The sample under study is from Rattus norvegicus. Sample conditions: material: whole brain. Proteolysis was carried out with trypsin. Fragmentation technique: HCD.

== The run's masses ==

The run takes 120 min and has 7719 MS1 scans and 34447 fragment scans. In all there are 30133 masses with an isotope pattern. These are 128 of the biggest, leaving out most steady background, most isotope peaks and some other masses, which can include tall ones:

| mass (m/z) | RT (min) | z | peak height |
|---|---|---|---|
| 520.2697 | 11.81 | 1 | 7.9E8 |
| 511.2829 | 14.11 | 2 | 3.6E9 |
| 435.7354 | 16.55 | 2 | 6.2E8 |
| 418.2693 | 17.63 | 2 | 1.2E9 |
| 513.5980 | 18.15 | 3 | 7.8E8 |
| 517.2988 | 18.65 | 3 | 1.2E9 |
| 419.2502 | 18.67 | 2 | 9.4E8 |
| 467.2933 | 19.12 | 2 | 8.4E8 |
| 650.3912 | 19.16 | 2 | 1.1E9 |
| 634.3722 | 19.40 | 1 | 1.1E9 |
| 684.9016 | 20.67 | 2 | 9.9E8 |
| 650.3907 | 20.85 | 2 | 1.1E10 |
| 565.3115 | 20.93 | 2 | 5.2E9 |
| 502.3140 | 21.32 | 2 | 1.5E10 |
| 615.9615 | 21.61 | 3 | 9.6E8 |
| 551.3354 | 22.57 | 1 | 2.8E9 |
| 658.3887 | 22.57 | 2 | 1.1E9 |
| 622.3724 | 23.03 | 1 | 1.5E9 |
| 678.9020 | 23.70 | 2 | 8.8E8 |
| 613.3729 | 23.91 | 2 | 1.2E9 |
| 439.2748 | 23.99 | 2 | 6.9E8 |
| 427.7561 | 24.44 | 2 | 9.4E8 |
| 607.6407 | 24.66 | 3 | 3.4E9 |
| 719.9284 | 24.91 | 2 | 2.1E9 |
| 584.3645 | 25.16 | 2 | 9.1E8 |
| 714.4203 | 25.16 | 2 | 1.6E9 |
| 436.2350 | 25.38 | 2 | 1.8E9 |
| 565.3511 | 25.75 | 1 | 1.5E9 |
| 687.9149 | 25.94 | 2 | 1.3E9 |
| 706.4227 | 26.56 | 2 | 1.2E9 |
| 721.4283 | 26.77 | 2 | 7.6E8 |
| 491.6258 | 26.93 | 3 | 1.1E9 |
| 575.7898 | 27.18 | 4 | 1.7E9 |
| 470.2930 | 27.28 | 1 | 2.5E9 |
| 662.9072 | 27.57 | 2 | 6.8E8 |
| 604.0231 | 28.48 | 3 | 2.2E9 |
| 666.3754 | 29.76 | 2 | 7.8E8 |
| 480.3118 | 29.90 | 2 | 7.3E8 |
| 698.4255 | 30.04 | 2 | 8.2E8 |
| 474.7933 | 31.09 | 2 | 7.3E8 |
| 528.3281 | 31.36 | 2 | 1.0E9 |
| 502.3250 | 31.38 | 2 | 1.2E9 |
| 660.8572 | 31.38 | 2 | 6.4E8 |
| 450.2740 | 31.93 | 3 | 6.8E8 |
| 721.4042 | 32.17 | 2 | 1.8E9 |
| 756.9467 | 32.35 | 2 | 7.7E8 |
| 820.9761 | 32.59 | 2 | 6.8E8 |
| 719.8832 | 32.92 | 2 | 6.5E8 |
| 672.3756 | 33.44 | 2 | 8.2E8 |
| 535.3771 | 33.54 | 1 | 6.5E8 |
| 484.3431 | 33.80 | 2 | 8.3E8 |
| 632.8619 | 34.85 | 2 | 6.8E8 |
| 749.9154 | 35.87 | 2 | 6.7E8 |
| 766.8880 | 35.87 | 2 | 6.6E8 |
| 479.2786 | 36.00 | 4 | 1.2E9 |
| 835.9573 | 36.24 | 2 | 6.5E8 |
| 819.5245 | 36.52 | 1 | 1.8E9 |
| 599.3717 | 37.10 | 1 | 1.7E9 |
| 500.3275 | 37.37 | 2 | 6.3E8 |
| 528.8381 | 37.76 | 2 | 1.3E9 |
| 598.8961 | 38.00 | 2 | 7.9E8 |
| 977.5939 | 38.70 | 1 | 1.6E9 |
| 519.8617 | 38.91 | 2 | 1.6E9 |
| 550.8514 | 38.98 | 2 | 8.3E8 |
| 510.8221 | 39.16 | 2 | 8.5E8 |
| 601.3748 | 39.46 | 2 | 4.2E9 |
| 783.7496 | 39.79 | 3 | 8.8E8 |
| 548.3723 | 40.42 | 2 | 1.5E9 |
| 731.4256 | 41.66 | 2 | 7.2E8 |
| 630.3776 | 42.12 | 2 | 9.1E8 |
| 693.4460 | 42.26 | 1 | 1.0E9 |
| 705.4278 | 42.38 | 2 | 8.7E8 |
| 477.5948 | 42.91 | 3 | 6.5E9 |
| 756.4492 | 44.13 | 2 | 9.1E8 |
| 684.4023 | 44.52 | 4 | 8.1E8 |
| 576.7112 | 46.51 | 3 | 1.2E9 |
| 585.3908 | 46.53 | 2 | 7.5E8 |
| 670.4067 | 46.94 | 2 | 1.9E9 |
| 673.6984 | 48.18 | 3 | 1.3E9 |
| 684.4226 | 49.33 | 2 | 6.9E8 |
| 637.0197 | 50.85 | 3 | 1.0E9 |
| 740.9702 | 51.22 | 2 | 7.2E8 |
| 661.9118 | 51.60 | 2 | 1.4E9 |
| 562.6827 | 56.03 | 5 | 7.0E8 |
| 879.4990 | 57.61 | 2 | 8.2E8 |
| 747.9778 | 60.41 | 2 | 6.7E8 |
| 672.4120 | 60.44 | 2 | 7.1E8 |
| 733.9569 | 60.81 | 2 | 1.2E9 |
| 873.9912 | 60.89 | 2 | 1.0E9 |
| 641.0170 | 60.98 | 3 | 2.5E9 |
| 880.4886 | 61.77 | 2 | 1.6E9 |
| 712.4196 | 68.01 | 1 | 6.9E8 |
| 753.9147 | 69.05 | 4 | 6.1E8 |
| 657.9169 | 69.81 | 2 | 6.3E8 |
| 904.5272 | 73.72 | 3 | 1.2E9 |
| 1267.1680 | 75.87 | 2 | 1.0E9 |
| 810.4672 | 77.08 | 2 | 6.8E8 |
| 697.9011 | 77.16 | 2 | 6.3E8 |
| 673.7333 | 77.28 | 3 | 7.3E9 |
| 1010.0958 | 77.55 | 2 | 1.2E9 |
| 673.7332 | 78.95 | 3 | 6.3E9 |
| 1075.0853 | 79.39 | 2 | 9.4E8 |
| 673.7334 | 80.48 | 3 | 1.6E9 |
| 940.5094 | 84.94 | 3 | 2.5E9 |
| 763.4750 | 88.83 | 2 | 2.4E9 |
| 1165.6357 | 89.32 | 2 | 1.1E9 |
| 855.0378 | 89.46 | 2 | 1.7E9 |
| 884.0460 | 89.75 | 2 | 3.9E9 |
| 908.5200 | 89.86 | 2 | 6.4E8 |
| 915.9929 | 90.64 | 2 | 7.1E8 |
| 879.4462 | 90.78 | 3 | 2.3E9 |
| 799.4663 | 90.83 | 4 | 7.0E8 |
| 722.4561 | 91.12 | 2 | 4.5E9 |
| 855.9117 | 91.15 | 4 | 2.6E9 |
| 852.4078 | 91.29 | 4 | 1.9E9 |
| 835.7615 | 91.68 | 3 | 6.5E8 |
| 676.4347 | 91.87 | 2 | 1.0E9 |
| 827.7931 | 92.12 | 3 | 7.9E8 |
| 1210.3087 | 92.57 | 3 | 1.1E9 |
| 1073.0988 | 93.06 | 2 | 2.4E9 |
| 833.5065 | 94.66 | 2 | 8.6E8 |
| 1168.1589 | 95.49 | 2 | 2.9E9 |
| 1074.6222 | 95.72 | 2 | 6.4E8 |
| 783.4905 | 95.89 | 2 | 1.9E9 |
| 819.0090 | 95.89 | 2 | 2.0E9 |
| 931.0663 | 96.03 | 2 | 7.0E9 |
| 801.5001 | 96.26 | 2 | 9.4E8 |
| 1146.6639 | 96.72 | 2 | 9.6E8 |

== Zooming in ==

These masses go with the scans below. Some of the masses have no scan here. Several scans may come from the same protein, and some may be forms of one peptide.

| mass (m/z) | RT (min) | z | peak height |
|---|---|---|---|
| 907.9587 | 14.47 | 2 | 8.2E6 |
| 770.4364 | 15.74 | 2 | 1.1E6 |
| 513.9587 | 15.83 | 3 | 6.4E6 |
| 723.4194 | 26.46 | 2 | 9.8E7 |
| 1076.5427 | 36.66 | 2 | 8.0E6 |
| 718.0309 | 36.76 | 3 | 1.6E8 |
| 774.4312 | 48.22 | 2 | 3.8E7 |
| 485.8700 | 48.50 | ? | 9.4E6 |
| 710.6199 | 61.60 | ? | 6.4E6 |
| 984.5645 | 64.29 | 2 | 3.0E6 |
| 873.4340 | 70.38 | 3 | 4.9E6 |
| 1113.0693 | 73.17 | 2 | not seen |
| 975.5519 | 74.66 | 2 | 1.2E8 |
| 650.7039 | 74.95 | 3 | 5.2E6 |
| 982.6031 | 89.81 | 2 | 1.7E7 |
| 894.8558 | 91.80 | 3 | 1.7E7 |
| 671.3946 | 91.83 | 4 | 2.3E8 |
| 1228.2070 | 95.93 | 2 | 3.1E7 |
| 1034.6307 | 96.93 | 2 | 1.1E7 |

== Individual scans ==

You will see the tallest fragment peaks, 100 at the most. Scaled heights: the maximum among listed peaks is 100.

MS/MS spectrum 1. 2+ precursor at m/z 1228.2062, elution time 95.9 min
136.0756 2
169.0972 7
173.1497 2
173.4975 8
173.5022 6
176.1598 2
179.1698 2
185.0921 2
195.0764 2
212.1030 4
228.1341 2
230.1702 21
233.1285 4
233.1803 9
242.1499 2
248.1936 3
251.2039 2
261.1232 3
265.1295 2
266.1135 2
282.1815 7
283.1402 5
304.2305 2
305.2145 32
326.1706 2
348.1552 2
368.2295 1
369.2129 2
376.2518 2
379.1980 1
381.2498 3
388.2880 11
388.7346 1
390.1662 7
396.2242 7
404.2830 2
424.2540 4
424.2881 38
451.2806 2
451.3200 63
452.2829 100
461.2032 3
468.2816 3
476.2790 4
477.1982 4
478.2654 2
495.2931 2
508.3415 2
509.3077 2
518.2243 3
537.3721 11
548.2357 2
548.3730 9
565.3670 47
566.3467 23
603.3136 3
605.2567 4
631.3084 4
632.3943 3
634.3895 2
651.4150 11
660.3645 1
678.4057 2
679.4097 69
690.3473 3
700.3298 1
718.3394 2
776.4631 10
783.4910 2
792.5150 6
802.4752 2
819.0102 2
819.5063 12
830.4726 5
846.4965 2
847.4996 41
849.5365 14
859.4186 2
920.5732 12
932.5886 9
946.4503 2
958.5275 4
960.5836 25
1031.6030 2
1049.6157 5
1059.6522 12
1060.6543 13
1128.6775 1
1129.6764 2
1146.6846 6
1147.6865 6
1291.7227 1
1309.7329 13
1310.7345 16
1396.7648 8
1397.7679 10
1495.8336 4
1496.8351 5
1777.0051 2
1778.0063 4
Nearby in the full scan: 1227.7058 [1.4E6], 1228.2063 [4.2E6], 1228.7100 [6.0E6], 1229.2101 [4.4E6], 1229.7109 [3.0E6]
Annotation:
452.2829,b1
679.4097,b3
451.3200,y1
565.3670,b2
847.4996,b5
424.2881,a1
305.2145,whole tag
960.5836,b6
566.3467,y2
1310.7345,y9 isotope
849.5365,y5
1060.6543,b7 isotope
1309.7329,y9
1059.6522,b7
920.5732,y6
819.5063,a5
651.4150,a3
537.3721,a2
1397.7679,y10 isotope
776.4631,b4
932.5886,a6
1396.7648,y10
169.0972,internal PA
396.2242,internal INPA
282.1815,internal PAI
390.1662,internal PYE
1147.6865,b8 isotope
1146.6846,b8
792.5150,y4
283.1402,internal NPA
1049.6157,y7
1496.8351,y11 isotope
830.4726,b5-NH3
631.3084,internal PYEAGI
212.1030,internal NP
1495.8336,y11
477.1982,internal SPYE
233.1285,internal PY-CO
518.2243,internal PYEAG
261.1232,internal PY
461.2032,internal PYEA
468.2816,internal PAIVS
381.2498,internal PAIV
136.0756,Imm-Y
348.1552,internal SPY
185.0921,internal SP
1031.6030,y7-H2O
228.1341,internal IN
242.1499,internal AGI
1291.7227,y9-H2O
1128.6775,b8-H2O
Best match: [TMTpro]-FINPAIVSPYEAGILDK[TMTpro], probability 99%

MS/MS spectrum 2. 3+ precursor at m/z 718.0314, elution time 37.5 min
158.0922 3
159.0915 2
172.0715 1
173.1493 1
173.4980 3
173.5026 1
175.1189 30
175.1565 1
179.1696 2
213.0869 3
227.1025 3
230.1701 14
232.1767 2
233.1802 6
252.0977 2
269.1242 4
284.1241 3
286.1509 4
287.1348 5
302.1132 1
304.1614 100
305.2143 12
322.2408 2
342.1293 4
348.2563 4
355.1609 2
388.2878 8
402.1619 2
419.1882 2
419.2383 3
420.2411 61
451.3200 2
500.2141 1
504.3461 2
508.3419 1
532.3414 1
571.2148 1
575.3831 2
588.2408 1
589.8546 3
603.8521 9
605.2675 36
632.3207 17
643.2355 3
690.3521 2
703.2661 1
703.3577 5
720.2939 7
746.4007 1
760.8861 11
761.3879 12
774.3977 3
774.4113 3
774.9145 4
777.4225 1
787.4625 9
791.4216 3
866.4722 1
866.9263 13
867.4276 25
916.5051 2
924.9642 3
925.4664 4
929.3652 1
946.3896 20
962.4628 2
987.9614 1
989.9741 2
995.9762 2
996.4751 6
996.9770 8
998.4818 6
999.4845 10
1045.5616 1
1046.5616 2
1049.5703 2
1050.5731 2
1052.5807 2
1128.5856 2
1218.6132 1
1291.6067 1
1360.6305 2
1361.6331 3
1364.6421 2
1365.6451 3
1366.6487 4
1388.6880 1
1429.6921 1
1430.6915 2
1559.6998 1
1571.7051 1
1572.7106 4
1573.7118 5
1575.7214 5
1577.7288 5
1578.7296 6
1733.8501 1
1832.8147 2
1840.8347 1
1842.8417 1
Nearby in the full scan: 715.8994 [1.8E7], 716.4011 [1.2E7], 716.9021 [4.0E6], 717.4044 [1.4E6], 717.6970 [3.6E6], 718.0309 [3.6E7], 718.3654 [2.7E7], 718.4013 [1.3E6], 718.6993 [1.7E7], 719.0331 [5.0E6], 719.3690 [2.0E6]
Annotation:
304.1614,y2
420.2411,b1
605.2675,y4
175.1189,y1
867.4276,y12++ isotope
946.3896,y7
632.3207,b3
866.9263,y12++
305.2143,whole tag
761.3879,y10++ isotope
760.8861,y10++
603.8521,b6++
787.4625,internal PDAAK[TMTpro]
720.2939,y5
703.3577,b4
287.1348,y2-NH3
342.1293,internal PED
925.4664,b11++ isotope
774.9145,b9++ isotope
286.1509,y2-H2O
643.2355,internal PEDWD
284.1241,internal PDA
213.0869,internal PD
227.1025,internal PE
774.3977,b5
774.4113,b9++
924.9642,b11++
158.0922,y1-NH3
419.1882,y3
575.3831,internal AAK[TMTpro]
355.1609,internal PDAA
159.0915,Imm-W
402.1619,y3-NH3
504.3461,internal AK[TMTpro]
302.1132,internal DW
703.2661,y5-NH3
588.2408,y4-NH3
929.3652,y7-NH3
746.4007,a5
Best match: [TMTpro]-DPDAAK[TMTpro]PEDWDER, probability 99%

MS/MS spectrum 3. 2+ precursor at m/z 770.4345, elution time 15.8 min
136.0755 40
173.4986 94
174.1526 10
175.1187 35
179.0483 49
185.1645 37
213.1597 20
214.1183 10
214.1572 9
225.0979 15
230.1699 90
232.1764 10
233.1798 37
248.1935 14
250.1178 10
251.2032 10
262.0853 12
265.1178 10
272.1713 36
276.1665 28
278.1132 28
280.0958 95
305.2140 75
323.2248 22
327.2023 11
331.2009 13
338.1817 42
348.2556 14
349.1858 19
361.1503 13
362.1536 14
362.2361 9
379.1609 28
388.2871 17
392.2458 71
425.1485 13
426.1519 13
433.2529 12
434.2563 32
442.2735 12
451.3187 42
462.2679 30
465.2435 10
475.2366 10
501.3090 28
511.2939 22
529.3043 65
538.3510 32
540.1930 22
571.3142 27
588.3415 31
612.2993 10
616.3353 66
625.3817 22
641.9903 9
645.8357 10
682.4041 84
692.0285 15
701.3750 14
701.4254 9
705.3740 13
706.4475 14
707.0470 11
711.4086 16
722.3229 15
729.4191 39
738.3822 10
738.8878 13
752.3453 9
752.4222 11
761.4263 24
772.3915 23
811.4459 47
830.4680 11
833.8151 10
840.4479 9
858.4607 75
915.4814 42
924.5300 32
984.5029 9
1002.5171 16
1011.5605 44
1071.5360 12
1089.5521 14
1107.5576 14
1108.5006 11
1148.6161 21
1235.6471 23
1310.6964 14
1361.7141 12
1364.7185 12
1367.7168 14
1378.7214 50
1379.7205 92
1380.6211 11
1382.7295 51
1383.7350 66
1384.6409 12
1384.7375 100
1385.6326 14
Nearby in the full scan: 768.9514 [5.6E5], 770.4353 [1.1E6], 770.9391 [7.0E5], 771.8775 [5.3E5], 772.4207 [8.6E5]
Annotation:
682.4041,y4
858.4607,b5
305.2140,whole tag
392.2458,b1
616.3353,b3
529.3043,b2
811.4459,y5
1011.5605,y7
451.3187,y1
915.4814,b6
338.1817,internal HSL
729.4191,b4
538.3510,y2
924.5300,y6
588.3415,a3
501.3090,a2
761.4263,precursor-H2O++
511.2939,b2-H2O
625.3817,y3
1148.6161,y8
1002.5171,b7
711.4086,b4-H2O
1089.5521,b8
1071.5360,b8-H2O
830.4680,a5
701.4254,a4
840.4479,b5-H2O
984.5029,b7-H2O
Best match: [TMTpro]-SHSLEGSSK[TMTpro], probability 99%

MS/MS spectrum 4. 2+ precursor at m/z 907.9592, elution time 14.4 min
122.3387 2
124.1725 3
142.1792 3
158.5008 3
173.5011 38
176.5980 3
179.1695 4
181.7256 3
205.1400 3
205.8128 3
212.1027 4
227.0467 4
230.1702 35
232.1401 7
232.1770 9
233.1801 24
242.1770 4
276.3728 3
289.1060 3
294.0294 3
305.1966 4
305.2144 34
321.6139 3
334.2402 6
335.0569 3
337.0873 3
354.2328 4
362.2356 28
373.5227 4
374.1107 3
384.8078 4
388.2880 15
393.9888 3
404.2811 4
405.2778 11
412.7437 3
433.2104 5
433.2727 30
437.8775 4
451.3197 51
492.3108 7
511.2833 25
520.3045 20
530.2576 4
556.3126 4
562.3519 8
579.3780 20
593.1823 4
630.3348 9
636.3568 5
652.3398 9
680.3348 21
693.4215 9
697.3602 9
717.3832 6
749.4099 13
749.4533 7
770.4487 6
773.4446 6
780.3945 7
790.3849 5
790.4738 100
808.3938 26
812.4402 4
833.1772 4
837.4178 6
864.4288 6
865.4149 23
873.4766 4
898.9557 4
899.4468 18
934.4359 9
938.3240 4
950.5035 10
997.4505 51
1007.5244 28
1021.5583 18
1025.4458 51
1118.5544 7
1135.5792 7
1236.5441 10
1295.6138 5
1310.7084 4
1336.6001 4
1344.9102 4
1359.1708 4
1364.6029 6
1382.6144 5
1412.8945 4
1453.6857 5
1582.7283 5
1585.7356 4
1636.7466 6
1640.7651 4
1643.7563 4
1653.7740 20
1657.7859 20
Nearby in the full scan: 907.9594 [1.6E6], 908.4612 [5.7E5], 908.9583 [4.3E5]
Annotation:
790.4738,y4
1025.4458,b7
997.4505,a7
451.3197,y1
305.2144,whole tag
433.2727,b2
362.2356,b1
1007.5244,y6
808.3938,b5
865.4149,b6
680.3348,b4
520.3045,b3
579.3780,y2
899.4468,precursor-NH3++
405.2778,a2
950.5035,y5
1236.5441,b9
693.4215,y3
652.3398,a4
562.3519,y2-NH3
492.3108,a3
1135.5792,y7
780.3945,a5
1118.5544,y7-NH3
1364.6029,b10
773.4446,y4-NH3
334.2402,a1
837.4178,a6
790.3849,b5-H2O
1295.6138,y8
1453.6857,y10
898.9557,precursor-H2O++
1336.6001,a10
212.1027,internal PN
Best match: [TMTpro]-GASC[Carbamidomethyl]QGC[Carbamidomethyl]PNQK[TMTpro], probability 99%

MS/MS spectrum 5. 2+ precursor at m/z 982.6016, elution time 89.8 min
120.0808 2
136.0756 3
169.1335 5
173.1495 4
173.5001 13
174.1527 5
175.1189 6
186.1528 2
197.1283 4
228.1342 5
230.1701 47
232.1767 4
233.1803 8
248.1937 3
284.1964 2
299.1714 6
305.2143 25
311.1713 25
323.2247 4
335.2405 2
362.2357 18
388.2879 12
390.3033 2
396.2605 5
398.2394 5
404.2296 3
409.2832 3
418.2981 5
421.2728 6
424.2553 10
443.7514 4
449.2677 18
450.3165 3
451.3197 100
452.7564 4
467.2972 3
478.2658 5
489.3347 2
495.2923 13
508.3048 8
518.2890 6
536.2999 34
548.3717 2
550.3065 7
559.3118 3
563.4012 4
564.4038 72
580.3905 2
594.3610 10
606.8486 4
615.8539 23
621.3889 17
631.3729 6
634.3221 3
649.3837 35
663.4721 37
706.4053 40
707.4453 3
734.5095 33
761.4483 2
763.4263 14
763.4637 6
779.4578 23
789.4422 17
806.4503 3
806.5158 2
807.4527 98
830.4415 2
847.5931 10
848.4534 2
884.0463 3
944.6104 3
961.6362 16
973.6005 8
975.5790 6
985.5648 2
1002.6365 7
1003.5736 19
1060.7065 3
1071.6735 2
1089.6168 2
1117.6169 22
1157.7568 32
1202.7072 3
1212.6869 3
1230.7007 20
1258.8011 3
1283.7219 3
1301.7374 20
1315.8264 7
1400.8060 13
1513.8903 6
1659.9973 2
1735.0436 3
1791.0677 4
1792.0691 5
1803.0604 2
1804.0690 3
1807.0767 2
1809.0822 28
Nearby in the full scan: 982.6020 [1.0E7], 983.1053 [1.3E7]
Annotation:
451.3197,y1
807.4527,b6
564.4038,y2
706.4053,b5
663.4721,y3
649.3837,b4
536.2999,b3
734.5095,y4
1157.7568,y8
305.2143,whole tag
311.1713,internal PVN
779.4578,a6
1117.6169,b9
1230.7007,b10
1301.7374,b11
1003.5736,b8
449.2677,b2
362.2357,b1
621.3889,y9-NH3++
789.4422,b6-H2O
961.6362,y6
495.2923,internal PVNLA
1400.8060,b12
424.2553,internal PVNL
847.5931,y5
594.3610,internal PVNLAV
508.3048,a3
973.6005,precursor-H2O++
1315.8264,y10
518.2890,b3-H2O
421.2728,a2
1513.8903,b13
975.5790,a8
631.3729,b4-H2O
299.1714,internal NLA
398.2394,internal VNLA
228.1342,internal NL
169.1335,internal PV-CO
197.1283,internal PV
1060.7065,y7
1202.7072,a10
1258.8011,y9
944.6104,y6-NH3
1212.6869,b10-H2O
1283.7219,b11-H2O
1089.6168,a9
284.1964,internal LAV
985.5648,b8-H2O
Best match: [TMTpro]-GSSLGTPVNLAVLK[TMTpro], probability 99%

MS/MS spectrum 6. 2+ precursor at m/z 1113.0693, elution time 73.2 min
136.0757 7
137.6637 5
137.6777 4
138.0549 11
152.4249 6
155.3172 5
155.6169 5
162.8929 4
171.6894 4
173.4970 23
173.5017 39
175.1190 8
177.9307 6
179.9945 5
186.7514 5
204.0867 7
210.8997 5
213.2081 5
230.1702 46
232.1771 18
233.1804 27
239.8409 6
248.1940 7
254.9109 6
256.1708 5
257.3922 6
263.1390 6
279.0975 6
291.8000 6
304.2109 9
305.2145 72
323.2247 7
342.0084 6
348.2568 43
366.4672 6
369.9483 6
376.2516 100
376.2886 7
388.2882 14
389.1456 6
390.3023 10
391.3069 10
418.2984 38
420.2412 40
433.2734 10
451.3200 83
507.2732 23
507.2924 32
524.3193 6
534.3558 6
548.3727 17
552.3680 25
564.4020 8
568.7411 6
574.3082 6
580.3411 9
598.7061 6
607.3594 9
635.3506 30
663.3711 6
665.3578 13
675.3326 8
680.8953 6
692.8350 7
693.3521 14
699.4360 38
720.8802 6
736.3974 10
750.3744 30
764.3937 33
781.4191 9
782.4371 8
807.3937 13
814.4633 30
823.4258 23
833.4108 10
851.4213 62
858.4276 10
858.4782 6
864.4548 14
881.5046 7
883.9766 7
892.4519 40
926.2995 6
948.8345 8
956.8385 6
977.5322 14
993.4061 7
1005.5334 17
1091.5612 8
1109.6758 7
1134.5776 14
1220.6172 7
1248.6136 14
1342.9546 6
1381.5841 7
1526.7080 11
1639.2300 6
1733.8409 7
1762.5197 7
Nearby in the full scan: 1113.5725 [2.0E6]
Annotation:
376.2516,b1
451.3200,y1
305.2145,whole tag
851.4213,y11-NH3++
348.2568,a1
892.4519,b5
699.4360,y3
764.3937,b4
507.2924,b2
814.4633,y4
635.3506,b3
552.3680,y2
1005.5334,b6
864.4548,a5
977.5322,y5
1134.5776,b7
1248.6136,b8
1526.7080,b10
736.3974,a4
607.3594,a3
1091.5612,y6
1220.6172,y7
136.0757,Imm-Y
534.3558,y2-H2O
279.0975,internal YD
Best match: [TMTpro]-AMQEQLENYDFTK[TMTpro], probability 99%

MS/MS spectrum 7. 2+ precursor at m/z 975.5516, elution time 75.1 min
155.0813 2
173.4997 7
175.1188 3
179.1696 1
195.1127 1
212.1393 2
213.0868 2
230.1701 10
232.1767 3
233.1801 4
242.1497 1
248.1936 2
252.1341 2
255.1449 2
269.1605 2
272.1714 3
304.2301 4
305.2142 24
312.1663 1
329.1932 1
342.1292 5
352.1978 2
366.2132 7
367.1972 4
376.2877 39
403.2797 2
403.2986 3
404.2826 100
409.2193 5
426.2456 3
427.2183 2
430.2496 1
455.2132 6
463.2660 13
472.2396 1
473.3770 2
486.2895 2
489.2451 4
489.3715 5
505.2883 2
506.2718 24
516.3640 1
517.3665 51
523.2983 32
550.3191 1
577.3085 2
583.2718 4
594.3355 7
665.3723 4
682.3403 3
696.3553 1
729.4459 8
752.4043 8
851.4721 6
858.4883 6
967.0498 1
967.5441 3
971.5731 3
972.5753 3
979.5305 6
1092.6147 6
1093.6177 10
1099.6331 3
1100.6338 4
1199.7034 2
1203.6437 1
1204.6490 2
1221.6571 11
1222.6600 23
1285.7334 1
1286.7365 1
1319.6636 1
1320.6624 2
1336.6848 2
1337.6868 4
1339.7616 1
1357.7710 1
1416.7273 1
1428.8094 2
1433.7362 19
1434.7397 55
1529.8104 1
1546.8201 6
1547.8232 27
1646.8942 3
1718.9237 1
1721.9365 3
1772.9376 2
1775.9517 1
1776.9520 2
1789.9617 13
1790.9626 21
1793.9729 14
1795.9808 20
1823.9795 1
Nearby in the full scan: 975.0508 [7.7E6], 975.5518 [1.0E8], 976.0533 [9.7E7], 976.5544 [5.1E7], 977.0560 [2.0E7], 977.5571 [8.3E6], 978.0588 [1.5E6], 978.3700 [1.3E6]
Annotation:
404.2826,b1
517.3665,b2
376.2877,a1
523.2983,y5
305.2142,whole tag
506.2718,y5-NH3
1433.7362,y14
1221.6571,y12
729.4459,b4
752.4043,y8
594.3355,y6
1092.6147,y11
858.4883,b5
851.4721,y9
455.2132,internal LPDE
1546.8201,y15
979.5305,y10
409.2193,y4-NH3
489.3715,a2
342.1292,internal PDE
583.2718,internal PDELQ
665.3723,y7
426.2456,y4
972.5753,b6 isotope
272.1714,y2
682.3403,internal PDELQV
971.5731,b6
1099.6331,b7
175.1188,y1
213.0868,internal PD
1320.6624,y13-NH3 isotope
252.1341,internal PPG
577.3085,y6-NH3
155.0813,internal PG
255.1449,y2-NH3
1336.6848,y13
242.1497,internal LQ
312.1663,y3-NH3
1286.7365,b9 isotope
1319.6636,y13-NH3
1285.7334,b9
195.1127,internal PP
1203.6437,y12-H2O
329.1932,y3
Best match: [TMTpro]-VLPDELQVSAAPPGPR, probability 99%

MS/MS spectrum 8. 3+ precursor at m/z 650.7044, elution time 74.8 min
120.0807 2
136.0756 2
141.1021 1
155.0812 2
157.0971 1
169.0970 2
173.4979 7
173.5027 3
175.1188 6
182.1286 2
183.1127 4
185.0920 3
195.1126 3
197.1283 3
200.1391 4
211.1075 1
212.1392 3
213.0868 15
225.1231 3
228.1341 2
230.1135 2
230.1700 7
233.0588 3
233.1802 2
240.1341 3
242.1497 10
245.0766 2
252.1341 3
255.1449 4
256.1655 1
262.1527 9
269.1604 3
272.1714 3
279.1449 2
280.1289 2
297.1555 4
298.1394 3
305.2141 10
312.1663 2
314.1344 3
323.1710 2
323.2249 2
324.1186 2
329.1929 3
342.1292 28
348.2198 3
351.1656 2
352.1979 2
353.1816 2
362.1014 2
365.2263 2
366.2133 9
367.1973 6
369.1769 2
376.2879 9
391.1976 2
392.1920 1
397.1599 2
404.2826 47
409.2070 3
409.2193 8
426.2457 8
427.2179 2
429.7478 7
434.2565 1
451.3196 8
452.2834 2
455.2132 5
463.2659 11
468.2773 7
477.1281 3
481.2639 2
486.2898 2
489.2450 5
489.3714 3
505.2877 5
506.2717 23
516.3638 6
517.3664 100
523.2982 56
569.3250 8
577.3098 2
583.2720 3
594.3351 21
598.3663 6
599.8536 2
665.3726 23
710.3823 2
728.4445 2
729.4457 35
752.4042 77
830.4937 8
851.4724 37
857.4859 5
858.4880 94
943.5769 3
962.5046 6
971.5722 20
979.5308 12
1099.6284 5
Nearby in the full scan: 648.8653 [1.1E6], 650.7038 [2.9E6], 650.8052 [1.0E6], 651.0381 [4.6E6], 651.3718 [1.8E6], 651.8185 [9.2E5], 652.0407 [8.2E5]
Same neutral mass as scan 7, at another charge and at about the same time. The peaks in common include that scan's y3, y4, y5, y6, y7, y8, y9 and y10.
Annotation:
517.3664,b2
858.4880,b5
752.4042,y8
523.2982,y5
404.2826,b1
851.4724,y9
729.4457,b4
342.1292,internal PDE
506.2717,y5-NH3
665.3726,y7
594.3351,y6
971.5722,b6
213.0868,internal PD
979.5308,y10
305.2141,whole tag
242.1497,internal LQ
262.1527,y5++
376.2879,a1
409.2193,y4-NH3
830.4937,a5
426.2457,y4
962.5046,y10-NH3
175.1188,y1
1099.6284,b7
455.2132,internal LPDE
255.1449,y2-NH3
200.1391,internal QV-CO
252.1341,internal PPG
240.1341,internal AAP
489.3714,a2
185.0920,internal PD-CO
272.1714,y2
583.2720,internal PDELQ
195.1126,internal PP
943.5769,a6
329.1929,y3
324.1186,internal PDE-H2O
577.3098,y6-NH3
245.0766,internal DE
312.1663,y3-NH3
169.0970,internal AP
323.1710,internal APPG
228.1341,internal QV
230.1135,internal SAA
481.2639,y10-H2O++
155.0812,internal PG
141.1021,internal AP-CO
Best match: [TMTpro]-VLPDELQVSAAPPGPR, probability 99%

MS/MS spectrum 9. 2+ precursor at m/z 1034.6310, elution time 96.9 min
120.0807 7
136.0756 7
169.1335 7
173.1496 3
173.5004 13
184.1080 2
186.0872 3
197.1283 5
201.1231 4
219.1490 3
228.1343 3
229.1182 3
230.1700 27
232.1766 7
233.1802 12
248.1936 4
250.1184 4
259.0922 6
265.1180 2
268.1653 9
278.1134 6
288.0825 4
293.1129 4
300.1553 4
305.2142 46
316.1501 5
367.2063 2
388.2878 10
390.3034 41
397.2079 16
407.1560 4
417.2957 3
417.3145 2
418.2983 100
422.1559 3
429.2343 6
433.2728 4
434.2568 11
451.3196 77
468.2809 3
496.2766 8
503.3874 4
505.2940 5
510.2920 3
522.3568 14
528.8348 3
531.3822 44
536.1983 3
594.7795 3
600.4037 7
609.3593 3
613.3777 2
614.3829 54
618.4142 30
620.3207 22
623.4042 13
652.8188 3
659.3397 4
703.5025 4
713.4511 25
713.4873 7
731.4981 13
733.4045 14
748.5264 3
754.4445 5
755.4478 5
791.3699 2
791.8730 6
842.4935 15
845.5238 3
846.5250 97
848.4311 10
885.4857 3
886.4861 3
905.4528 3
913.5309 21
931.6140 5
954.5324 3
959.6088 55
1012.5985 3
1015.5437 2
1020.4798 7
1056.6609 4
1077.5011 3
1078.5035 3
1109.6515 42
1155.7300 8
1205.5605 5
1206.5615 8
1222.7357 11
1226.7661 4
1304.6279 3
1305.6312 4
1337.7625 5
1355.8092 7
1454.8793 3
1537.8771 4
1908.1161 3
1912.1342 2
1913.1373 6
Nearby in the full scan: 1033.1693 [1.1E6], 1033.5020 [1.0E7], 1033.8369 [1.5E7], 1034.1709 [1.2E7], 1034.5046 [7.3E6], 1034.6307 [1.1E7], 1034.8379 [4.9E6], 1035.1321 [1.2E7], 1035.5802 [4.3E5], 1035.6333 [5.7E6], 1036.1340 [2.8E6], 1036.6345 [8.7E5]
Annotation:
418.2983,b1
846.5250,b5
451.3196,y1
959.6088,b6
614.3829,y2
305.2142,whole tag
531.3822,b2
1109.6515,y7
390.3034,a1
618.4142,b3
713.4511,y3
913.5309,y5
397.2079,internal PVAE
842.4935,y4
731.4981,b4
1222.7357,y8
268.1653,internal PVA
496.2766,internal PVAEV
1155.7300,b8
136.0756,Imm-Y
600.4037,b3-H2O
713.4873,b4-H2O
169.1335,internal PV-CO
1355.8092,b10
429.2343,internal ISLD
197.1283,internal PV
316.1501,internal SLD
1337.7625,y9
931.6140,a6
503.3874,a2
703.5025,a4
1226.7661,b9
1537.8771,y11
300.1553,internal VAE
201.1231,internal IS
1056.6609,b7
659.3397,internal PVAEVY
229.1182,internal LD
1454.8793,b11
1012.5985,y6
Best match: [TMTpro]-IISLDLPVAEVYK[TMTpro], probability 99%

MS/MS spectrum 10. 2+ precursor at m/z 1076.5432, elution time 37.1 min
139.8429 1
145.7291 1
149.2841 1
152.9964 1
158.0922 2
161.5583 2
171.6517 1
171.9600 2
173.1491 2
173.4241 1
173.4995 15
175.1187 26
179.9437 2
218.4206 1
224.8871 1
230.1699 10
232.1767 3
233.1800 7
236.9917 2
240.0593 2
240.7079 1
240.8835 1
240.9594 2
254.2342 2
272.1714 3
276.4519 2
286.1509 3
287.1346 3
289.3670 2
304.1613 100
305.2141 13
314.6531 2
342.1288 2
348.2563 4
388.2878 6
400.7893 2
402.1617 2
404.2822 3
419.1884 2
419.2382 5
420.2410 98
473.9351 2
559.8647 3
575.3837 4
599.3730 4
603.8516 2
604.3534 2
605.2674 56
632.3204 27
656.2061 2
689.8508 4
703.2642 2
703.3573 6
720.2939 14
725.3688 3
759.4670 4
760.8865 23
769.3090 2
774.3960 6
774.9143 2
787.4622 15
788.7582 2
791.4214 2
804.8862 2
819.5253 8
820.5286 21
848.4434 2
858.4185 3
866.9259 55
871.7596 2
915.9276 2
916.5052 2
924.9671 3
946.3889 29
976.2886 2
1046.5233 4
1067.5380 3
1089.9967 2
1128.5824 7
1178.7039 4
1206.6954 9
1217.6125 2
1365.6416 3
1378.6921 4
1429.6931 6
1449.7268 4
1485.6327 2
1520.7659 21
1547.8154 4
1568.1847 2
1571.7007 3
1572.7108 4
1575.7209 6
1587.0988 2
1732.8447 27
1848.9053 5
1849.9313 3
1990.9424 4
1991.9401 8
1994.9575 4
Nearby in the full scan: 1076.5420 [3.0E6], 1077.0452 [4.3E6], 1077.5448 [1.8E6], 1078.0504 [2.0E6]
The same neutral mass as scan 2, at another charge and at about the same time. Shared peaks include that scan's y1, y2, y3, y4, y5, y7, y10++ and y12++.
Annotation:
304.1613,y2
420.2410,b1
605.2674,y4
866.9259,y12++
946.3889,y7
632.3204,b3
1732.8447,y12
175.1187,y1
760.8865,y10++
1520.7659,y10
787.4622,internal PDAAK[TMTpro]
720.2939,y5
305.2141,whole tag
1206.6954,b6
703.3573,b4
774.3960,b5
1178.7039,a6
689.8508,y8++
575.3837,internal AAK[TMTpro]
1547.8154,b9
1449.7268,y9
1378.6921,y8
924.9671,b11++
286.1509,y2-H2O
287.1346,y2-NH3
858.4185,y12-NH3++
1067.5380,precursor-H2O++
725.3688,y9++
342.1288,internal PED
402.1617,y3-NH3
419.1884,y3
703.2642,y5-NH3
604.3534,b6++ isotope
158.0922,y1-NH3
603.8516,b6++
Best match: [TMTpro]-DPDAAK[TMTpro]PEDWDER, probability 99%

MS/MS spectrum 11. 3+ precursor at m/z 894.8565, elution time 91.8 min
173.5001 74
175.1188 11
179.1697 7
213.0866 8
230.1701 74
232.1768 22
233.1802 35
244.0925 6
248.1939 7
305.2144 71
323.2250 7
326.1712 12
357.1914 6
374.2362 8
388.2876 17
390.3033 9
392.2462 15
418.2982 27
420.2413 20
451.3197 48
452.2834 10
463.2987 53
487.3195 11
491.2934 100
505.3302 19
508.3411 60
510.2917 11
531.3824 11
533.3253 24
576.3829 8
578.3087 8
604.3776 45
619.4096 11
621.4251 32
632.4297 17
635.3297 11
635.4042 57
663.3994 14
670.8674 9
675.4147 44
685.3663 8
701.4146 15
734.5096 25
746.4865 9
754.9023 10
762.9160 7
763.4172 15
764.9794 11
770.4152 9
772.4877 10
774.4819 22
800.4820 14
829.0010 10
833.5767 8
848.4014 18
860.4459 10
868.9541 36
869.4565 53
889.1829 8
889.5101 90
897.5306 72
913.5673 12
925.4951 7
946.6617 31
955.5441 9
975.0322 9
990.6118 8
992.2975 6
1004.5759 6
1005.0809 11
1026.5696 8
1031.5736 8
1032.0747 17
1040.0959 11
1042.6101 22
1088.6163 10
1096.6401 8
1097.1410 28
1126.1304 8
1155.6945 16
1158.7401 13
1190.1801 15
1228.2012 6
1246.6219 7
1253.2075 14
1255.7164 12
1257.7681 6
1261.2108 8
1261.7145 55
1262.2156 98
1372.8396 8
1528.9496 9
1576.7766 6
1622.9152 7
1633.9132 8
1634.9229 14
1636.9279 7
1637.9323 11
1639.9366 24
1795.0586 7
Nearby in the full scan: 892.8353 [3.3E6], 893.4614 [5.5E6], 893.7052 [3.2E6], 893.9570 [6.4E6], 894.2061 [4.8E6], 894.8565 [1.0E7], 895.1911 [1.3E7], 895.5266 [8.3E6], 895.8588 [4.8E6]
Annotation:
491.2934,b1
889.5101,b5
897.5306,y13++
305.2144,whole tag
508.3411,y2
869.4565,b12++ isotope
463.2987,a1
451.3197,y1
604.3776,b2
675.4147,b3
868.9541,b12++
621.4251,y3
946.6617,y6
734.5096,y4
774.4819,b4
1032.0747,b15++ isotope
1158.7401,y8
326.1712,internal PDI
635.3297,b8++
1040.0959,y16++
1005.0809,y15++ isotope
829.0010,y12++
860.4459,b12-NH3++
746.4865,a4
975.0322,b14++
1031.5736,b15++
578.3087,b7++
1096.6401,y17++
576.3829,a2
833.5767,y5
889.1829,precursor-NH3+++
1026.5696,b6
925.4951,b13++
762.9160,b10++
1004.5759,y15++
Best match: [TMTpro]-WLAVDHENVRPDIVLLGK[TMTpro], probability 99%

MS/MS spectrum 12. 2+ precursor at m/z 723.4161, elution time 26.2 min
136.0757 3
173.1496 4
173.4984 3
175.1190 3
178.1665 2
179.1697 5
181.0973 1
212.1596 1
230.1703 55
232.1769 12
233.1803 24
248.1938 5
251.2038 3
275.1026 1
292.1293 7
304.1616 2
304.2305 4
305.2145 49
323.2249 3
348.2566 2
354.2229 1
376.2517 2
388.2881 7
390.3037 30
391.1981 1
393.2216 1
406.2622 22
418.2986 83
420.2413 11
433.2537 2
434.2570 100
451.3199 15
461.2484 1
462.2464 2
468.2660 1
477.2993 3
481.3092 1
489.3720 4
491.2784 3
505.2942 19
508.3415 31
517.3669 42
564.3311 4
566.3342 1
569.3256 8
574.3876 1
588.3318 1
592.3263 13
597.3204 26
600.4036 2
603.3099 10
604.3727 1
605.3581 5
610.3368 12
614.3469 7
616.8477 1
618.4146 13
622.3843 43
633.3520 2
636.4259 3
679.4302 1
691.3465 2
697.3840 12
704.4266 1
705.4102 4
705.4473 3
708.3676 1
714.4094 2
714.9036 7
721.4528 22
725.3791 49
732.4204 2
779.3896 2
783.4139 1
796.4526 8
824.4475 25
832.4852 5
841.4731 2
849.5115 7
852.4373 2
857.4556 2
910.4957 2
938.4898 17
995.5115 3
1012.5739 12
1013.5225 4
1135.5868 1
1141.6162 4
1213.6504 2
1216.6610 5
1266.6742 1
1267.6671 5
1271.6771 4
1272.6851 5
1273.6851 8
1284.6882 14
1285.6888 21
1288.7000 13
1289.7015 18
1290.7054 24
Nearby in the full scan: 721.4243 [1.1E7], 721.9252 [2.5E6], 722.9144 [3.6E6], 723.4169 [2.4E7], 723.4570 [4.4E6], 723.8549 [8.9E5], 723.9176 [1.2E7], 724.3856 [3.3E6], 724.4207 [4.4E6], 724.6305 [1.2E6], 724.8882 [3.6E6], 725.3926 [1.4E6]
Annotation:
434.2570,b1
725.3791,b3
305.2145,whole tag
622.3843,y3
508.3415,y2
597.3204,b2
824.4475,b4
721.4528,y4
406.2622,a1
938.4898,b5
451.3199,y1
697.3840,a3
1012.5739,y6
569.3256,a2
796.4526,a4
714.9036,precursor-NH3++
849.5115,y5
605.3581,y3-NH3
832.4852,y5-NH3
995.5115,b6
136.0757,Imm-Y
910.4957,a5
714.4094,precursor-H2O++
391.1981,internal YQV
704.4266,y4-NH3
604.3727,y3-H2O
Best match: [TMTpro]-EYQVNGK[TMTpro], probability 99%

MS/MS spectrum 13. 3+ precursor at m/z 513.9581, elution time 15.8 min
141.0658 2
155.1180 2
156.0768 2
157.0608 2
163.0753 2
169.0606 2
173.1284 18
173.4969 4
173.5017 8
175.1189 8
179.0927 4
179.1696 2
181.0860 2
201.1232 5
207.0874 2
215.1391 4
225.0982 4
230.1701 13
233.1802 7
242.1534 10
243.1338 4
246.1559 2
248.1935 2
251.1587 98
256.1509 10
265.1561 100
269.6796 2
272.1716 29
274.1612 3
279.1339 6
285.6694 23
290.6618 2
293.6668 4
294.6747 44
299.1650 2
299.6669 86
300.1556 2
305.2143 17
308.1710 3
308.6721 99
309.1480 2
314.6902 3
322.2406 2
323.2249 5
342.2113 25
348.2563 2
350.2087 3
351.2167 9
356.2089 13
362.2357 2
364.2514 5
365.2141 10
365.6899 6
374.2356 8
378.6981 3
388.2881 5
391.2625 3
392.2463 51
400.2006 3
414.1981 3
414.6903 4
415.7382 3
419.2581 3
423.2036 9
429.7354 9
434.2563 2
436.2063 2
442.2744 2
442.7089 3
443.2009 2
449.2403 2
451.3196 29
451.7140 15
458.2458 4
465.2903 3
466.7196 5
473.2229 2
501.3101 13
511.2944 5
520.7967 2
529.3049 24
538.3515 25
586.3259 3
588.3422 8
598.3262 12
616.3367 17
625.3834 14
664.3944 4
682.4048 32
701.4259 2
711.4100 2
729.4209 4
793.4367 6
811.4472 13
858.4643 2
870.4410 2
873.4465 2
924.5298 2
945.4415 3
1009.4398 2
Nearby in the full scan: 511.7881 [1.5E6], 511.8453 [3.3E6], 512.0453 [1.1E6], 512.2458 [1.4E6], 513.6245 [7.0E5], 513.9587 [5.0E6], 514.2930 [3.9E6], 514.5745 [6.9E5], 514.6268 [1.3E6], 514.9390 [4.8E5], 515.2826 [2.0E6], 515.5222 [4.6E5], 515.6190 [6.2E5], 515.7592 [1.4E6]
Same neutral mass as scan 3, in a different charge state and at about the same time. Recurring here: scan 3's b4, b5, y1, y2, y3, y4, y5 and y6.
Annotation:
265.1561,b2++
308.6721,b3++
299.6669,b3-H2O++
392.2463,b1
682.4048,y4
451.3196,y1
538.3515,y2
529.3049,b2
173.1284,internal SL-CO
616.3367,b3
305.2143,whole tag
625.3834,y3
356.2089,b4-H2O++
811.4472,y5
501.3101,a2
598.3262,b3-H2O
256.1509,b2-H2O++
365.2141,b4++
429.7354,b5++
588.3422,a3
793.4367,y5-H2O
364.2514,a1
201.1232,internal SL
511.2944,b2-H2O
225.0982,internal HS
243.1338,internal LE
215.1391,internal LE-CO
664.3944,y4-H2O
729.4209,b4
458.2458,b6++
300.1556,internal LEG
858.4643,b5
924.5298,y6
449.2403,b6-H2O++
701.4259,a4
269.6796,y2++
207.0874,internal HS-H2O
711.4100,b4-H2O
Best match: [TMTpro]-SHSLEGSSK[TMTpro], probability 99%

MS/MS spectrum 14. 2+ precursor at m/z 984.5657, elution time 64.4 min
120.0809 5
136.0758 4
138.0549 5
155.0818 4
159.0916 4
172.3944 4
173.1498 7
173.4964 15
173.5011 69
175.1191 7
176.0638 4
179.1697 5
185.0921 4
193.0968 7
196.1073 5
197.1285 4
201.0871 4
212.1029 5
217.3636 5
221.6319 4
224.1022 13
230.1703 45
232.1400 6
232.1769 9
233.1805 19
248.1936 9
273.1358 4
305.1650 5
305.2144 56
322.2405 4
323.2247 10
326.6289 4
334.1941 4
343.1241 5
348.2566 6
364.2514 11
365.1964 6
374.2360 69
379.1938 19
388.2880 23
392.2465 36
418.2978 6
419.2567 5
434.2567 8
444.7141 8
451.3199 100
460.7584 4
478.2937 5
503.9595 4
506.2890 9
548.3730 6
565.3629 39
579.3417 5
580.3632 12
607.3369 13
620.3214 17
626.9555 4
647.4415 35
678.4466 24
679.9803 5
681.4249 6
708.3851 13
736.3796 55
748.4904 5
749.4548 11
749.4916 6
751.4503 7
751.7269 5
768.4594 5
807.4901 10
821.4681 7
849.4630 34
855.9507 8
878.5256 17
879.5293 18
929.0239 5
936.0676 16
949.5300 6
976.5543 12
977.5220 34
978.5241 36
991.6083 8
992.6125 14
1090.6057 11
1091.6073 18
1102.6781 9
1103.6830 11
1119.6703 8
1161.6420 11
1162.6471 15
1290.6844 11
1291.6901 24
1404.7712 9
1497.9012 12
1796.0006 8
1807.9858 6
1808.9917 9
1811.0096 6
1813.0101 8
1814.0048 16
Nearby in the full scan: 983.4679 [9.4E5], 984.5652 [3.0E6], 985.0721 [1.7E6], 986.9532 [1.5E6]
Annotation:
451.3199,y1
305.2144,whole tag
736.3796,b4
565.3629,y2
978.5241,b6 isotope
392.2465,b1
977.5220,b6
849.4630,b5
678.4466,y3
879.5293,y5 isotope
878.5256,y5
1162.6471,b8 isotope
708.3851,a4
607.3369,b3
1290.6844,b9
1161.6420,b8
1090.6057,b7
364.2514,a1
807.4901,y4
506.2890,b2
991.6083,y6
1119.6703,y7
821.4681,a5
949.5300,a6
579.3417,a3
478.2937,a2
Best match: [TMTpro]-SNTEIQLAEINK[TMTpro], probability 99%

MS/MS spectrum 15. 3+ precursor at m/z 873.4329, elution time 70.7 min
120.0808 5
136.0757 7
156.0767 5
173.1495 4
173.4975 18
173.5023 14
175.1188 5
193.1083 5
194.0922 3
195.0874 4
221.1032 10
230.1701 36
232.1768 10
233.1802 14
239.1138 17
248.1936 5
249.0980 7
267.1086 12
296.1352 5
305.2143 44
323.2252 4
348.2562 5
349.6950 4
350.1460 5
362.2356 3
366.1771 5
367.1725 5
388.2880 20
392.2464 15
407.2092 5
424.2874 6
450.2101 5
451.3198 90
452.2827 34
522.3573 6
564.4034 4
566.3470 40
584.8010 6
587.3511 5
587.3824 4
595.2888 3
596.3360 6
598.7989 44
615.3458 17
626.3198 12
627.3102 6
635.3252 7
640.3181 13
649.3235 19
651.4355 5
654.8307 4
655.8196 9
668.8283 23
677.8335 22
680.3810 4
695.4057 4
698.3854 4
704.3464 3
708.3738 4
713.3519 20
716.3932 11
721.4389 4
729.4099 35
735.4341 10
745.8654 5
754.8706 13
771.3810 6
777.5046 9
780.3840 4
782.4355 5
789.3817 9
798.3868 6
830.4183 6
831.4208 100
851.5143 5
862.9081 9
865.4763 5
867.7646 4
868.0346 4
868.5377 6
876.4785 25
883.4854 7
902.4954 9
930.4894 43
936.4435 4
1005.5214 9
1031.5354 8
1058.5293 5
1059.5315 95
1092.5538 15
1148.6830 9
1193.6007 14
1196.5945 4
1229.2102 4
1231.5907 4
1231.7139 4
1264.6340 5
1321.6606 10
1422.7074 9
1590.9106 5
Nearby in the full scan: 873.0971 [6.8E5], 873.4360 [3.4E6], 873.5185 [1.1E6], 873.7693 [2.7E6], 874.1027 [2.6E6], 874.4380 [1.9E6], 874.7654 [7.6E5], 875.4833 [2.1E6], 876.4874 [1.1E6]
Annotation:
831.4208,b4
1059.5315,b6
451.3198,y1
305.2143,whole tag
598.7989,b7++
930.4894,b5
566.3470,y2
729.4099,y3
452.2827,b1
876.4785,y4
668.8283,b9-H2O++
677.8335,b9++
713.3519,b10++
649.3235,b8++
239.1138,internal HT
615.3458,b2
1092.5538,y6
1193.6007,y7
754.8706,b11-H2O++
640.3181,b8-H2O++
267.1086,internal EH
716.3932,b3
1321.6606,y9
221.1032,internal HT-H2O
1005.5214,y5
862.9081,b13-H2O++
902.4954,a5
1422.7074,y10
1031.5354,a6
136.0757,Imm-Y
249.0980,internal EH-H2O
798.3868,b12-H2O++
424.2874,a1
771.3810,y11-H2O++
366.1771,internal VEH
587.3511,a2
1264.6340,y8
120.0808,Imm-F
367.1725,internal HTGA
296.1352,internal HTG
936.4435,b14-H2O++
698.3854,b3-H2O
1196.5945,b7
867.7646,precursor-NH3+++
780.3840,y11++
704.3464,b10-H2O++
Best match: [TMTpro]-FYTDVEHTGATSEFYDK[TMTpro], probability 99%

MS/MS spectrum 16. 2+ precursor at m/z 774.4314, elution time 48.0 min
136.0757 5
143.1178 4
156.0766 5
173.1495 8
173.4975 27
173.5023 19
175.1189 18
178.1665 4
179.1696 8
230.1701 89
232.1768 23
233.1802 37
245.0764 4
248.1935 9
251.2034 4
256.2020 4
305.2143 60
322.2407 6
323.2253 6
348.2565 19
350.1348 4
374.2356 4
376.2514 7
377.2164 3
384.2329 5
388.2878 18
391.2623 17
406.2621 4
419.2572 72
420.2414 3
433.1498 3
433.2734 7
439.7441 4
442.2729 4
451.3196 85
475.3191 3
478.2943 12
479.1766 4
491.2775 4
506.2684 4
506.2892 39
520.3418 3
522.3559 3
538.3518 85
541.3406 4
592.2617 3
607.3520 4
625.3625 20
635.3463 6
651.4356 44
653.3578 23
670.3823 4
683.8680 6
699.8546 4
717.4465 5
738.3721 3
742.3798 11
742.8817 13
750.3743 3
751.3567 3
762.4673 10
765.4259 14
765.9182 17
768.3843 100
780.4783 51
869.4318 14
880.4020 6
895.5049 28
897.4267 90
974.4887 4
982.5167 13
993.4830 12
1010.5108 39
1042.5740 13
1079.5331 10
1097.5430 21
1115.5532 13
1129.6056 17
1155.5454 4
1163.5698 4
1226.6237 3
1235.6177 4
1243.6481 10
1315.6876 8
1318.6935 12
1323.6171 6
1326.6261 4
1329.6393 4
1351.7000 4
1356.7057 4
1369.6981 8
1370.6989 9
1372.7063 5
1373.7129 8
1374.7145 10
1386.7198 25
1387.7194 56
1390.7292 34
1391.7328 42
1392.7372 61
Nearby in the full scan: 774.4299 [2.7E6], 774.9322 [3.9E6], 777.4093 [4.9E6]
Annotation:
768.3843,b4
897.4267,b5
538.3518,y2
451.3196,y1
419.2572,b1
305.2143,whole tag
780.4783,y4
651.4356,y3
1010.5108,b6
506.2892,b2
895.5049,y5
653.3578,b3
1097.5430,b7
625.3625,a3
1129.6056,y7
765.9182,precursor-NH3++
391.2623,a1
765.4259,precursor-H2O++
869.4318,a5
982.5167,a6
1042.5740,y6
478.2943,a2
993.4830,b6-NH3
1079.5331,b7-H2O
762.4673,y4-H2O
635.3463,b3-H2O
880.4020,b5-NH3
245.0764,internal DE
350.1348,internal SFD
479.1766,internal SFDE
439.7441,y5-NH3++
520.3418,y2-H2O
750.3743,b4-H2O
751.3567,b4-NH3
Best match: [TMTpro]-NSFDELSK[TMTpro], probability 99%

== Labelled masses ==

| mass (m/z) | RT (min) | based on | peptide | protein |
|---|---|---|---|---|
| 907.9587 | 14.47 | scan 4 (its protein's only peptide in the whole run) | [TMTpro]-GASC[Carbamidomethyl]QGC[Carbamidomethyl]PNQK[TMTpro] | Nubp1 (rests on one peptide) |
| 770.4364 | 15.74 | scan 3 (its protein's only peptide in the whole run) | [TMTpro]-SHSLEGSSK[TMTpro] | Dlgap2 (rests on one peptide) |
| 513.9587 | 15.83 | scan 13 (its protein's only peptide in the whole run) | [TMTpro]-SHSLEGSSK[TMTpro] | Dlgap2 (rests on one peptide) |
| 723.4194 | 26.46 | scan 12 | [TMTpro]-EYQVNGK[TMTpro] | Septin9 (or a close relative) |
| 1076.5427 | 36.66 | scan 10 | [TMTpro]-DPDAAK[TMTpro]PEDWDER | Calr |
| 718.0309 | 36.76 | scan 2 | [TMTpro]-DPDAAK[TMTpro]PEDWDER | Calr |
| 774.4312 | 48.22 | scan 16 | [TMTpro]-NSFDELSK[TMTpro] | Ubr4 |
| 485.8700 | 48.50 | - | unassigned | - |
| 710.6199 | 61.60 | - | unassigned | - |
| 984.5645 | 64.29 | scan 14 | [TMTpro]-SNTEIQLAEINK[TMTpro] | Dzip3 |
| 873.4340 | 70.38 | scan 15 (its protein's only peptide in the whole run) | [TMTpro]-FYTDVEHTGATSEFYDK[TMTpro] | Ube4b (rests on one peptide) |
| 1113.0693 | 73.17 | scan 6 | [TMTpro]-AMQEQLENYDFTK[TMTpro] | Ehd4 |
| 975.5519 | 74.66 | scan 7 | [TMTpro]-VLPDELQVSAAPPGPR | Igsf8 |
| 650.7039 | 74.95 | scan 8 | [TMTpro]-VLPDELQVSAAPPGPR | Igsf8 |
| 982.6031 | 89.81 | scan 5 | [TMTpro]-GSSLGTPVNLAVLK[TMTpro] | a variant or close relative of Gria2 |
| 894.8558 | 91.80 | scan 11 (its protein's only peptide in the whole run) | [TMTpro]-WLAVDHENVRPDIVLLGK[TMTpro] | Oat (rests on one peptide) |
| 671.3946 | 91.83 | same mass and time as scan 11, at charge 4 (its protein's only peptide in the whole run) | [TMTpro]-WLAVDHENVRPDIVLLGK[TMTpro] | Oat (rests on one peptide) |
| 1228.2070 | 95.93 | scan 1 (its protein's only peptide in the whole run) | [TMTpro]-FINPAIVSPYEAGILDK[TMTpro] | Nf1 (rests on one peptide) |
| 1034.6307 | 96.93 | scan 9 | [TMTpro]-IISLDLPVAEVYK[TMTpro] | Ubr4 |

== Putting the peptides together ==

- Scans 9 and 16: 2 peptides of E3 ubiquitin-protein ligase UBR4 (Ubr4, Q2TL32). These scans cover residues 3820-3827 and 4425-4437 of its 5194 residues.